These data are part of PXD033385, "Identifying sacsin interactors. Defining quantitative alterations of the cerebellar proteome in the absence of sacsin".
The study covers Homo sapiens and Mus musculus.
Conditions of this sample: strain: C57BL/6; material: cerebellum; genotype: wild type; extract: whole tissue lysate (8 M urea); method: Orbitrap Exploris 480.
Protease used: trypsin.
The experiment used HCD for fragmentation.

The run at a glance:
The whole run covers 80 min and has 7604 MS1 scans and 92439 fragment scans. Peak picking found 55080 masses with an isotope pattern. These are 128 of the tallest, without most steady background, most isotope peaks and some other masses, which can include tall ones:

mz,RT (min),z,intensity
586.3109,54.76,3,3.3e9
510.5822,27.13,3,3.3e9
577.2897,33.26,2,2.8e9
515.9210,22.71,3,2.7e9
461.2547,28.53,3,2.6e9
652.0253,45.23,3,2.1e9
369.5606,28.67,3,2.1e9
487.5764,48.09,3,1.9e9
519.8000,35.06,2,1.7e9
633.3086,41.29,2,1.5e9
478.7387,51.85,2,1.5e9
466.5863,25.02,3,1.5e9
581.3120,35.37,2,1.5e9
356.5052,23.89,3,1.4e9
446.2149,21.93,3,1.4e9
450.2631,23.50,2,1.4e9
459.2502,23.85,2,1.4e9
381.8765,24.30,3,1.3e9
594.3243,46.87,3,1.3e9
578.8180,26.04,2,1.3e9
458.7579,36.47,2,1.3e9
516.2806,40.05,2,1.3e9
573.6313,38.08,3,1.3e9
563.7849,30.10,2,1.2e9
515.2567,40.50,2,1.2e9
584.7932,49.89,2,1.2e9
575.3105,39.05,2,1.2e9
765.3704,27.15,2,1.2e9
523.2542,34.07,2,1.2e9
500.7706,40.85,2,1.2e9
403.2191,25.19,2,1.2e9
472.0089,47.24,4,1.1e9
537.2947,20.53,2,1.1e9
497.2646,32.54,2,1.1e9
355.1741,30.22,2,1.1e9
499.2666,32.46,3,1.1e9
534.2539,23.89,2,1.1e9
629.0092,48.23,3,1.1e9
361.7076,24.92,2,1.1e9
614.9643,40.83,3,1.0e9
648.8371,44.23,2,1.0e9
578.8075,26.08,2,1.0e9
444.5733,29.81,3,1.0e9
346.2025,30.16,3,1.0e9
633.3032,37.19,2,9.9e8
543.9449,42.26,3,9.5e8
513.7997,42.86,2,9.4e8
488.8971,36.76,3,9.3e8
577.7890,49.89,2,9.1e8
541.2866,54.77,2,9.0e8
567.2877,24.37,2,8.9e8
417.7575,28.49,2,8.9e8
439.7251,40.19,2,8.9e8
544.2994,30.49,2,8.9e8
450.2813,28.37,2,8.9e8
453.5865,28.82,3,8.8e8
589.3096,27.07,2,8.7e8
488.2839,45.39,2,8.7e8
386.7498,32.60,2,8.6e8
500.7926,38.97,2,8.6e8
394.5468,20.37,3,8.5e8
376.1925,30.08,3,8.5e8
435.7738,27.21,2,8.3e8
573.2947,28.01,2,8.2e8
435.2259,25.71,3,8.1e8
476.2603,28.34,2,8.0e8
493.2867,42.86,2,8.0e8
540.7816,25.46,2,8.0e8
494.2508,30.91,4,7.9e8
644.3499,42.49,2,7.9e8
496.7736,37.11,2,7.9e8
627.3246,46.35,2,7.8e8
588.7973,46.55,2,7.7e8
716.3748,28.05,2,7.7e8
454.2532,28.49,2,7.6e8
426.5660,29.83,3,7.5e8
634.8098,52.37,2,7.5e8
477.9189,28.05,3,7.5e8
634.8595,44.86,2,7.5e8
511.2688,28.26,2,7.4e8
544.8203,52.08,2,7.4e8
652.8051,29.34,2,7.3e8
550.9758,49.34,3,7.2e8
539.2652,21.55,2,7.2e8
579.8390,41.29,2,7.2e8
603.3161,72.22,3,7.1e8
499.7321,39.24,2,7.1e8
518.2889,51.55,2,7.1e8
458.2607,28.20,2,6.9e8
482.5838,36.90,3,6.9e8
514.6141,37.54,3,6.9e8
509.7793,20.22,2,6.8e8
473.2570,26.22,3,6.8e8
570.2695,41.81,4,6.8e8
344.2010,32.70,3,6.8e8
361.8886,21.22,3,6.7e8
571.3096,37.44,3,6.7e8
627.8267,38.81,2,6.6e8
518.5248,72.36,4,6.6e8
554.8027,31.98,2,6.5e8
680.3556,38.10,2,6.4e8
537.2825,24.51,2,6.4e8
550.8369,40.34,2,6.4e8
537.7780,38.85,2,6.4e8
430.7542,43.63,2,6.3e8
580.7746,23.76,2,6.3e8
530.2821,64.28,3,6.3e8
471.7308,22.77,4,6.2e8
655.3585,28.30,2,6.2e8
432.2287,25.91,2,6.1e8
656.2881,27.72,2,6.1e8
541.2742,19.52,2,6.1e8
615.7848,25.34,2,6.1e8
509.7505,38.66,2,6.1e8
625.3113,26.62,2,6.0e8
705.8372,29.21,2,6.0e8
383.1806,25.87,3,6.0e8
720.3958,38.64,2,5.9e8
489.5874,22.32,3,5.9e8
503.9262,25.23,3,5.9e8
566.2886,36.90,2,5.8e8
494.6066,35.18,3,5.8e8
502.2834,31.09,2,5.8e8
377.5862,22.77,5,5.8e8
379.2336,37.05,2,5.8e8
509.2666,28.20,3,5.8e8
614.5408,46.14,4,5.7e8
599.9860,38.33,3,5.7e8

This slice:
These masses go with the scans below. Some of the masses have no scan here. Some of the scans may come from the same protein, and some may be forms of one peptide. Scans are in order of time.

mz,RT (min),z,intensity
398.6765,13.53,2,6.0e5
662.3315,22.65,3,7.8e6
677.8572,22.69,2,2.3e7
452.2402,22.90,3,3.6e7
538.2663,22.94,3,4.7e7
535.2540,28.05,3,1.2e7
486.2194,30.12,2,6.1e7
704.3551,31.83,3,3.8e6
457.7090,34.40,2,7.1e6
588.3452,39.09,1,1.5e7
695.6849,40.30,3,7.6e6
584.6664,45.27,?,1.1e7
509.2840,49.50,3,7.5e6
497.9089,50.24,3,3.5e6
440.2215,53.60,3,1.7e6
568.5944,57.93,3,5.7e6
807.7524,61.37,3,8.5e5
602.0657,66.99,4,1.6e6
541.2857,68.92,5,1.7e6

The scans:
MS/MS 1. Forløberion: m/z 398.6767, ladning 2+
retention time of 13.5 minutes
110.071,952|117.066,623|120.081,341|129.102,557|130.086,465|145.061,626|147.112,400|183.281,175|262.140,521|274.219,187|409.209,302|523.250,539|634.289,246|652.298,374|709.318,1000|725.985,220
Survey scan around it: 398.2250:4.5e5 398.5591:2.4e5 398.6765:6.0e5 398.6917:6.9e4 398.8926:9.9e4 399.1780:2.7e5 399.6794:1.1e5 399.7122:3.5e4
What each peak is: {"147.112": "y1", "262.140": "y2", "409.209": "y3", "523.250": "y4", "652.298": "y5", "709.318": "y6", "145.061": "b2", "129.102": "y1-H2O", "130.086": "y1-NH3", "634.289": "y5-H2O", "117.066": "a2", "120.081": "imm F"}
Candidate: SGENFDK (prob. 99%)
From: Protein kinase C gamma type (Prkcg, P63318)

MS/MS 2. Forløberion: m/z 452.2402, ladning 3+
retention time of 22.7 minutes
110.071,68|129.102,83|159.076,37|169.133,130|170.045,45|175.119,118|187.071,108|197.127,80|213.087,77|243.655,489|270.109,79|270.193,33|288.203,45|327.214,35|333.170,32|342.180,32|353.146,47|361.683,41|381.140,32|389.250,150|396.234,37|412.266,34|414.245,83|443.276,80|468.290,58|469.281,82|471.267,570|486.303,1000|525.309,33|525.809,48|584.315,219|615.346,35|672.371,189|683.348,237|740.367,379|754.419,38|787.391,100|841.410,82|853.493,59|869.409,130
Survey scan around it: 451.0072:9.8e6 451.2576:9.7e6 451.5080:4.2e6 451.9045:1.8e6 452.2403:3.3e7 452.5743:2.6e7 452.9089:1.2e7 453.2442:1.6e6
What each peak is: {"175.119": "y1", "288.203": "y2", "389.250": "y3", "486.303": "y4", "243.655": "y4++", "615.346": "y5", "672.371": "y6", "787.391": "y7", "270.193": "b2", "327.214": "b3", "414.245": "b4", "471.267": "b5", "683.348": "b7", "342.180": "b7++", "740.367": "b8", "869.409": "b9", "468.290": "y4-H2O", "469.281": "y4-NH3", "396.234": "b4-H2O", "333.170": "b7-H2O++", "361.683": "b8-H2O++", "841.410": "a9", "159.076": "internal-GE-CO", "187.071": "internal-GE", "213.087": "internal-PD", "270.109": "internal-GPD"}
Candidate: RLGSGPDGEPTIR (prob. 99%)
From: Protein kinase C gamma type (Prkcg, P63318)
Apparently also in the isolation window: ARLAGDPAPVVNDIHKK, charge 4, m/z 451.01; its peaks: b4 412.266, b6 584.315, y6 754.419, y7 853.493

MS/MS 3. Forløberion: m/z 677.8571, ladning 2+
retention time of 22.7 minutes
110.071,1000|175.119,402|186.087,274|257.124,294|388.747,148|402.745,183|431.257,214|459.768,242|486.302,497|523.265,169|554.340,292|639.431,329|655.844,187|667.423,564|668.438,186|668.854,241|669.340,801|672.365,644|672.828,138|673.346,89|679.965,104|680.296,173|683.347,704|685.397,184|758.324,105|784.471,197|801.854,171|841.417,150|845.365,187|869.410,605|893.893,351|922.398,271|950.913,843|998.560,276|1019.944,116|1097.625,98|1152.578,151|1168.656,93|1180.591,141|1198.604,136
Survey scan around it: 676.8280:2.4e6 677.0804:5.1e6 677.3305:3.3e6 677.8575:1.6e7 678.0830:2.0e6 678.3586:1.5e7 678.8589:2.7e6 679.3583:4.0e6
Same neutral mass as scan 2, at another charge and at about the same time. Shared peaks include that scan's b7, b9, y1, y4 and y6.
What each peak is: {"175.119": "y1", "486.302": "y4", "672.365": "y6", "1198.604": "y12", "683.347": "b7", "869.410": "b9", "1180.591": "b12", "841.417": "a9", "668.854": "parent-H2O++", "669.340": "parent-NH3++"}
Candidate: RLGSGPDGEPTIR (prob. 90%)
From: Protein kinase C gamma type (Prkcg, P63318)

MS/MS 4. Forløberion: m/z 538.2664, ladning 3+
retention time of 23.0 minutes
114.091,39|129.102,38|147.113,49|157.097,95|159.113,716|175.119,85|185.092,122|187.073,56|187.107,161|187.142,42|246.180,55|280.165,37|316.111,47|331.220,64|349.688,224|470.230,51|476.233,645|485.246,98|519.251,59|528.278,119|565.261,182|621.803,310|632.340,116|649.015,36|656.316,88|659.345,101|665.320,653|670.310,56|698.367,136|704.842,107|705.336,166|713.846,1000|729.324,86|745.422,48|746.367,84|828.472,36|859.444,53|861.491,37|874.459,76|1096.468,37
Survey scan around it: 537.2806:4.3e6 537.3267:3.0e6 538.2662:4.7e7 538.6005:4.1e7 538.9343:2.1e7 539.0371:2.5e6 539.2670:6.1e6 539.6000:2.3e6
What each peak is: {"175.119": "y1", "331.220": "y2", "698.367": "y5", "349.688": "y5++", "485.246": "y8++", "565.261": "y9++", "621.803": "y10++", "665.320": "y11++", "713.846": "y12++", "476.233": "y12+++", "187.107": "b2", "656.316": "y11-H2O++", "704.842": "y12-H2O++", "705.336": "y12-NH3++", "159.113": "a2", "129.102": "internal-GV-CO", "157.097": "internal-GV", "185.092": "internal-PS"}
Candidate: SVPSLC[Carbamidomethyl]GVDHTERR (prob. 99%)
From: Protein kinase C gamma type (Prkcg, P63318)

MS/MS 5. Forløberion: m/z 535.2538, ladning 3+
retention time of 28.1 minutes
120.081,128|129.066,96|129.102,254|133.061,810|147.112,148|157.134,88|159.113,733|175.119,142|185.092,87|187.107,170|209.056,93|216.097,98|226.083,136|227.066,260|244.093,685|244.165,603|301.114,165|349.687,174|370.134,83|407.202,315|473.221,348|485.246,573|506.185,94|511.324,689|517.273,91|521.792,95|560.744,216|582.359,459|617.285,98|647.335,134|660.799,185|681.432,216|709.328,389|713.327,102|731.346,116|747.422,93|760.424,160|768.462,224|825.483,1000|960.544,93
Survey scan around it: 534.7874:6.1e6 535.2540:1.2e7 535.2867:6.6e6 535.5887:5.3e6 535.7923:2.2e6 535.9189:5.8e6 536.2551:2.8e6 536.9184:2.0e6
Compared with scan 4, the neutral mass is about 9.04 Da lighter. Shared peaks include that scan's b2, y1, y5++ and y8++. Moved by the same mass, divided by the ion's charge: scan 4's y9++ to 560.744, y10++ to 617.285, y11++ to 660.799, y12++ to 709.328, y12+++ to 473.221.
What each peak is: {"175.119": "y1", "349.687": "y5++", "407.202": "y6++", "485.246": "y8++", "560.744": "y9++", "617.285": "y10++", "660.799": "y11++", "709.328": "y12++", "473.221": "y12+++", "187.107": "b2", "159.113": "a2"}
Candidate: SVPSLC[Trioxidation]GVDHTERR (prob. 90%)
From: Protein kinase C gamma type (Prkcg, P63318)

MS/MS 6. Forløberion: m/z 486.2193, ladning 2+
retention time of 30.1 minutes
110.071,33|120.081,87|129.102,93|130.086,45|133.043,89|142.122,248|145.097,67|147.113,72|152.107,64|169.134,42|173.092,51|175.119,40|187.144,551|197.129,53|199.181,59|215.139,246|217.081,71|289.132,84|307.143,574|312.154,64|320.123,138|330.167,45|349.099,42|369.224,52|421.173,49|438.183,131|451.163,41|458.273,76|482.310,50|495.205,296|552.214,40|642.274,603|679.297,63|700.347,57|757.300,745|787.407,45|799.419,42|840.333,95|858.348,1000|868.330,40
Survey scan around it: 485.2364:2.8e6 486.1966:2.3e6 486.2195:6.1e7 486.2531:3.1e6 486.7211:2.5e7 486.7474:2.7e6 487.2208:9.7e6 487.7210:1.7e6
What each peak is: {"147.113": "y1", "307.143": "y2", "438.183": "y3", "495.205": "y4", "642.274": "y5", "757.300": "y6", "858.348": "y7", "215.139": "b2", "330.167": "b3", "129.102": "y1-H2O", "130.086": "y1-NH3", "289.132": "y2-H2O", "840.333": "y7-H2O", "197.129": "b2-H2O", "312.154": "b3-H2O", "187.144": "a2", "217.081": "internal-TD", "320.123": "internal-DFG", "349.099": "internal-GMC[Carbamidomethyl]", "421.173": "internal-TDFG", "451.163": "internal-DFGM", "120.081": "imm F", "133.043": "imm C(cam)"}
Candidate: ITDFGMC[Carbamidomethyl]K (prob. 99%)
From: Protein kinase C gamma type (Prkcg, P63318)

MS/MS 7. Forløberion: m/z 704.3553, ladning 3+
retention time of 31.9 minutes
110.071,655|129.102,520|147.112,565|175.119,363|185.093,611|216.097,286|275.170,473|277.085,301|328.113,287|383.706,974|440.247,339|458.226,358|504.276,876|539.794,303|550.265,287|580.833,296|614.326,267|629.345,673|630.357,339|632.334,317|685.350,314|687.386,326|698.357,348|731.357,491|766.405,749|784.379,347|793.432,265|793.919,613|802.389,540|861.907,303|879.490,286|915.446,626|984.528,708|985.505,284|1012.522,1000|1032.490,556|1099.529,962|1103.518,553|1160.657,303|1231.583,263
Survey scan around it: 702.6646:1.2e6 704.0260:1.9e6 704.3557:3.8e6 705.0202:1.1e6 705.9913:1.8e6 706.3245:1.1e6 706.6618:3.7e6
What each peak is: {"147.112": "y1", "731.357": "y7", "915.446": "y9", "458.226": "y9++", "1099.529": "y11", "550.265": "y11++", "802.389": "b8", "1012.522": "b10", "129.102": "y1-H2O", "784.379": "b8-H2O", "984.528": "a10", "698.357": "parent-H2O+++"}
Candidate: VRMGPSSSPIPSPSPSPTDSK (prob. 90%)
From: Protein kinase C gamma type (Prkcg, P63318)

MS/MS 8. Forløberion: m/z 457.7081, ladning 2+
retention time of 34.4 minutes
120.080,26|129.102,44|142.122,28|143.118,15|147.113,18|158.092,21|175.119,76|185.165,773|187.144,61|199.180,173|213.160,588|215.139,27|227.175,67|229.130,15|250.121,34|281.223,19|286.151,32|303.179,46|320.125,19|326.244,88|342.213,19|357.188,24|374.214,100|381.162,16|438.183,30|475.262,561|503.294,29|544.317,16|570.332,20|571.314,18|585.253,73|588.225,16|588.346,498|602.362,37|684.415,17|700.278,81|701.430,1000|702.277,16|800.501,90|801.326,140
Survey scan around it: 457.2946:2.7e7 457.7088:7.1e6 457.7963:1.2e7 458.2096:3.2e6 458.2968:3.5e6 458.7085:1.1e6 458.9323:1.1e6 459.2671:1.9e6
Compared with scan 6, this peptide measures about 57.02 Da lighter. Shared peaks include that scan's b2 and y1. Shifted by that mass: scan 6's y2 to 250.121, y3 to 381.162, y4 to 438.183, y5 to 585.253, y6 to 700.278.
What each peak is: {"147.113": "y1", "250.121": "y2", "381.162": "y3", "438.183": "y4", "585.253": "y5", "700.278": "y6", "801.326": "y7", "215.139": "b2", "129.102": "y1-H2O", "187.144": "a2", "120.080": "imm F"}
Candidate: ITDFGMCK (prob. 90%)
From: Protein kinase C gamma type (Prkcg, P63318)

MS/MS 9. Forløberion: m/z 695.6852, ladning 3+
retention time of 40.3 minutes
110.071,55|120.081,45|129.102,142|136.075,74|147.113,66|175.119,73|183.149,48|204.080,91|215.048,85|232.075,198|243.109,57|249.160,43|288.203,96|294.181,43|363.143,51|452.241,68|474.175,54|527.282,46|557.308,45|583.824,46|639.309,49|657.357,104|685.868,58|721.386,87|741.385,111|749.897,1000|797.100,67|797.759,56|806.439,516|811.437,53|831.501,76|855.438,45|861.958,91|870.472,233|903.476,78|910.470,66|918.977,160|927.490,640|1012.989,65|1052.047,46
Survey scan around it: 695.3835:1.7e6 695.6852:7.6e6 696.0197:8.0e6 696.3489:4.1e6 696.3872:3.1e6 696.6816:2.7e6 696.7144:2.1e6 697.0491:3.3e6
What each peak is: {"175.119": "y1", "288.203": "y2", "527.282": "y8++", "583.824": "y9++", "657.357": "y10++", "721.386": "y11++", "749.897": "y12++", "806.439": "y13++", "870.472": "y14++", "927.490": "y15++", "232.075": "b2", "474.175": "b4", "741.385": "y12-NH3++", "861.958": "y14-NH3++", "918.977": "y15-NH3++", "204.080": "a2", "243.109": "internal-NQ", "110.071": "imm H", "120.081": "imm F"}
Candidate: AC[Carbamidomethyl]NQLGQFLQHRETNLR (prob. 99%)
From: AP-2 complex subunit alpha-2 (Ap2a2, P17427) (or a close relative)

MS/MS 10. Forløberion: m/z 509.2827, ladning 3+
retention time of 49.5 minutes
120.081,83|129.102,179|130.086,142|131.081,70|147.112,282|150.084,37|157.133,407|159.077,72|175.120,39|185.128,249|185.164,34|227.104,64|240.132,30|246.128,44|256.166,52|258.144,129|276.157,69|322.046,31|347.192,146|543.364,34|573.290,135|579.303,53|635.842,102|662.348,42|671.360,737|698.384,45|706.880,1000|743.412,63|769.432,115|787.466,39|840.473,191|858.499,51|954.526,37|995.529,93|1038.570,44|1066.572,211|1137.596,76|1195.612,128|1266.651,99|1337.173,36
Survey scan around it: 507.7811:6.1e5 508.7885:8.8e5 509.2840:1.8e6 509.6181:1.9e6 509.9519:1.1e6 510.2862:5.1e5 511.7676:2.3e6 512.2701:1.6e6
What each peak is: {"147.112": "y1", "276.157": "y2", "347.192": "y3", "573.290": "y5", "579.303": "y9++", "635.842": "y10++", "671.360": "y11++", "706.880": "y12++", "185.128": "b2", "256.166": "b3", "840.473": "b7", "129.102": "y1-H2O", "130.086": "y1-NH3", "258.144": "y2-H2O", "157.133": "a2", "227.104": "internal-PE"}
Candidate: IAALWRELPEAEK (prob. 99%)
From: Transcription factor A, mitochondrial (Tfam, P40630)

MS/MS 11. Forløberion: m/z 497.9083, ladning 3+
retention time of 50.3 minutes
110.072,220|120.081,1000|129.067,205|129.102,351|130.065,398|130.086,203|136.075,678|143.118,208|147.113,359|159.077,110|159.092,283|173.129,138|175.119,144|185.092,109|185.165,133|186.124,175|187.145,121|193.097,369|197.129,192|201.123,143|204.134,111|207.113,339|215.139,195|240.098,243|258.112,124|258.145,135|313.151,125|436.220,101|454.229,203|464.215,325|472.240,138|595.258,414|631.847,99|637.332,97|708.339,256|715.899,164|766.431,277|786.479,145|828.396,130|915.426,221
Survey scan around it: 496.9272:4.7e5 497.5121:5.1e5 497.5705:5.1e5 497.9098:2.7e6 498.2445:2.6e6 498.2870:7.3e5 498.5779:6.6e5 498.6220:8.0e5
What each peak is: {"147.113": "y1", "464.215": "y4", "595.258": "y5", "708.339": "y6", "258.112": "b2", "472.240": "b4", "129.102": "y1-H2O", "130.086": "y1-NH3", "258.145": "y2-H2O", "240.098": "b2-H2O", "454.229": "b4-H2O", "313.151": "internal-PSQ"}
Candidate: EQLTPSQLMGMEK (prob. 99%)
From: Transcription factor A, mitochondrial (Tfam, P40630)

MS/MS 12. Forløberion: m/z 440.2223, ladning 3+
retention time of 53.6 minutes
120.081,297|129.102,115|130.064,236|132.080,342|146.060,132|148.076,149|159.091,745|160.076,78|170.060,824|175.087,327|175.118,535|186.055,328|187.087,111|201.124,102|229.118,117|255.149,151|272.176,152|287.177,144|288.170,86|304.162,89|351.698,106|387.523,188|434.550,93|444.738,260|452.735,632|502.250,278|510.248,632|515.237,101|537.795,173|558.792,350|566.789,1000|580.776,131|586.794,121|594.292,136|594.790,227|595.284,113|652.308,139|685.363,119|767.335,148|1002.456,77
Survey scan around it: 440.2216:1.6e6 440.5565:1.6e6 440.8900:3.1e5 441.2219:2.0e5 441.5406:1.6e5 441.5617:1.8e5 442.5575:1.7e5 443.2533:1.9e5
What each peak is: {"175.118": "y1", "304.162": "y2", "287.177": "y4++", "351.698": "y5++", "452.735": "y6++", "510.248": "y7++", "566.789": "y8++", "685.363": "y5-NH3", "1002.456": "y7-NH3", "272.176": "a2", "434.550": "parent-NH3+++", "201.124": "internal-ID-CO", "229.118": "internal-ID", "159.091": "imm W"}
Candidate: WIDW[Oxidation]ERLER (prob. 75%)
From: Protein kinase C gamma type (Prkcg, P63318), if the peptide is right

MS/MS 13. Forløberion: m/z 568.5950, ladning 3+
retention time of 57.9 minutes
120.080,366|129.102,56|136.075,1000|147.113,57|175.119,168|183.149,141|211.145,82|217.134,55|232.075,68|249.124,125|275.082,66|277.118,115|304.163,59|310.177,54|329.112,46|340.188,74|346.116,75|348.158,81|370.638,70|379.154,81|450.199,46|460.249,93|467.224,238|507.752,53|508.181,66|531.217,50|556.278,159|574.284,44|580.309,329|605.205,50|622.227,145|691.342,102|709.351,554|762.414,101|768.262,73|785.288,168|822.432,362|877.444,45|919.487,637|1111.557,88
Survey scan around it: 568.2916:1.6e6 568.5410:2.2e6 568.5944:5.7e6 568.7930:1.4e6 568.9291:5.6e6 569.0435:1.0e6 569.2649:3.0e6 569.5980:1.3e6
What each peak is: {"175.119": "y1", "304.163": "y2", "467.224": "y3", "580.309": "y4", "709.351": "y5", "822.432": "y6", "919.487": "y7", "460.249": "y7++", "277.118": "b2", "348.158": "b3", "508.181": "b4", "622.227": "b5", "785.288": "b6", "450.199": "y3-NH3", "691.342": "y5-H2O", "605.205": "b5-NH3", "768.262": "b6-NH3", "249.124": "a2", "183.149": "internal-PL-CO", "211.145": "internal-PL", "232.075": "internal-AC[Carbamidomethyl]", "275.082": "internal-C[Carbamidomethyl]N", "340.188": "internal-PLE", "346.116": "internal-AC[Carbamidomethyl]N", "120.080": "imm F", "136.075": "imm Y"}
Candidate: FEAC[Carbamidomethyl]NYPLELYER (prob. 99%)
From: Protein kinase C gamma type (Prkcg, P63318)

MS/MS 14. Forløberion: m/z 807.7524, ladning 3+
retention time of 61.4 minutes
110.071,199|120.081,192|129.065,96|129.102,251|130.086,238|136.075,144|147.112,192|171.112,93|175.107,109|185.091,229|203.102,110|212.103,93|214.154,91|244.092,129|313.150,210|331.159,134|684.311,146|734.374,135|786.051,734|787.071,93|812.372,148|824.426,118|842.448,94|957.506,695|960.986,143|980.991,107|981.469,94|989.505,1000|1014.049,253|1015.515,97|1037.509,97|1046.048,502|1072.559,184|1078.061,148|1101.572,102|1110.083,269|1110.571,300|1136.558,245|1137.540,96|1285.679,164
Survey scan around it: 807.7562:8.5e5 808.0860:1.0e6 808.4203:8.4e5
What each peak is: {"684.311": "y5", "812.372": "y6", "1136.558": "y9", "824.426": "y13++", "960.986": "y15++", "989.505": "y16++", "1046.048": "y17++", "1110.083": "y18++", "203.102": "b2", "331.159": "b3", "1285.679": "b11", "957.506": "y16-CH4SO++", "980.991": "y16-NH3++", "1014.049": "y17-CH4SO++", "1101.572": "y18-NH3++", "185.091": "b2-H2O", "313.150": "b3-H2O", "175.107": "a2", "171.112": "internal-IG", "212.103": "internal-PN", "136.075": "imm Y"}
Candidate: TTQIGC[Carbamidomethyl]LLRLEPNLQAQM[Oxidation]YR (prob. 90%)
From: AP-2 complex subunit alpha-2 (Ap2a2, P17427)

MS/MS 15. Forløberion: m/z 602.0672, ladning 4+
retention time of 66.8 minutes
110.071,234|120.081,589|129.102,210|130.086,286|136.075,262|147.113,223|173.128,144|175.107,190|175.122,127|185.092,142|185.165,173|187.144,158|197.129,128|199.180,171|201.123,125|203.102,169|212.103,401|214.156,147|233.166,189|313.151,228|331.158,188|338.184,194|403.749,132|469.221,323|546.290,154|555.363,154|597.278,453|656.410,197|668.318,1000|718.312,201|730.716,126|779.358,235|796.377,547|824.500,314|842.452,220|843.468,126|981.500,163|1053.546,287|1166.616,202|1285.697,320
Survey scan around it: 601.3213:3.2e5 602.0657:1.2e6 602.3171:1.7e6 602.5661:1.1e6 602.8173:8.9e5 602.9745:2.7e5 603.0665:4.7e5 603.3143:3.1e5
Against scan 14, the neutral mass is about 16.00 Da lighter. Shared peaks include scan 14's b2, b3 and b11. Moved by the same mass, divided by the ion's charge: scan 14's y5 to 668.318, y6 to 796.377, y16++ to 981.500.
What each peak is: {"175.122": "y1", "338.184": "y2", "469.221": "y3", "597.278": "y4", "668.318": "y5", "796.377": "y6", "981.500": "y16++", "203.102": "b2", "331.158": "b3", "1285.697": "b11", "779.358": "y6-NH3", "185.092": "b2-H2O", "313.151": "b3-H2O", "175.107": "a2", "212.103": "internal-PN", "136.075": "imm Y"}
Candidate: TTQIGC[Carbamidomethyl]LLRLEPNLQAQMYR (prob. 99%)
From: AP-2 complex subunit alpha-2 (Ap2a2, P17427)

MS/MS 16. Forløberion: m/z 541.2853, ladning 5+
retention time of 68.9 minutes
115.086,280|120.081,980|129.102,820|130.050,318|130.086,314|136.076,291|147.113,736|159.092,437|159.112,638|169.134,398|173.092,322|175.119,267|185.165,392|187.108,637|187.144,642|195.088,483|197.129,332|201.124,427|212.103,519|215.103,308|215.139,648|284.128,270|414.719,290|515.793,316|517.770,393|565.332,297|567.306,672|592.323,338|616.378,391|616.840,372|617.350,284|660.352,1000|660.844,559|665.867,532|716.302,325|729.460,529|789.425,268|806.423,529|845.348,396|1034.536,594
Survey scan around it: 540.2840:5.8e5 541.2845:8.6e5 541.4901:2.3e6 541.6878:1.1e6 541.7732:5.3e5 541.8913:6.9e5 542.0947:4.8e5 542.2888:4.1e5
What each peak is: {"175.119": "y1", "414.719": "y7++", "592.323": "y10++", "665.867": "y11++", "806.423": "y20+++", "173.092": "b2", "120.081": "imm F", "159.092": "imm W"}
Candidate: ATLNPVWNETFVFNLKPGDVERR (prob. 90%)
From: Protein kinase C gamma type (Prkcg, P63318)

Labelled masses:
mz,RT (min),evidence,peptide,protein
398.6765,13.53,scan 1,SGENFDK,Prkcg
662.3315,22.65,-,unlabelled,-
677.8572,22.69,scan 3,RLGSGPDGEPTIR,Prkcg
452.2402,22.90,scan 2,RLGSGPDGEPTIR,Prkcg
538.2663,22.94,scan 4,SVPSLC[Carbamidomethyl]GVDHTERR,Prkcg
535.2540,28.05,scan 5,SVPSLC[Trioxidation]GVDHTERR,Prkcg
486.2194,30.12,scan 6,ITDFGMC[Carbamidomethyl]K,Prkcg
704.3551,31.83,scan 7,VRMGPSSSPIPSPSPSPTDSK,Prkcg
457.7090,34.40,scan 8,ITDFGMCK,Prkcg
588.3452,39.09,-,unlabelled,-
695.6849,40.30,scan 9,AC[Carbamidomethyl]NQLGQFLQHRETNLR,Ap2a2 (or a close relative)
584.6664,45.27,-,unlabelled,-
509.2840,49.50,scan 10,IAALWRELPEAEK,Tfam
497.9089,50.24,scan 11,EQLTPSQLMGMEK,Tfam
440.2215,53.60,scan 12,WIDW[Oxidation]ERLER (uncertain),"Prkcg, if the peptide is right"
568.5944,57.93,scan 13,FEAC[Carbamidomethyl]NYPLELYER,Prkcg
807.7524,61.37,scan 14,TTQIGC[Carbamidomethyl]LLRLEPNLQAQM[Oxidation]YR,Ap2a2
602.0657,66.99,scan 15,TTQIGC[Carbamidomethyl]LLRLEPNLQAQMYR,Ap2a2
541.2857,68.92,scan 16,ATLNPVWNETFVFNLKPGDVERR,Prkcg

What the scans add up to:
- Scans 1, 2, 3, 4, 5, 6, 7, 8, 13 and 16: 7 peptides of Protein kinase C gamma type (Prkcg, P63318). These scans cover residues 145-158, 217-239, 302-335, 496-503, 597-609 and 639-645 of its 697 residues. Scan 12 may belong here too.
- Scans 9, 14 and 15: 2 peptides of AP-2 complex subunit alpha-2 (Ap2a2, P17427). These scans cover residues 329-345 and 897-916 of its 938 residues. 1 of the peptides could also come from a close relative.
- Scans 10 and 11: 2 peptides of Transcription factor A, mitochondrial (Tfam, P40630). These scans cover residues 83-95 and 118-130 of its 243 residues.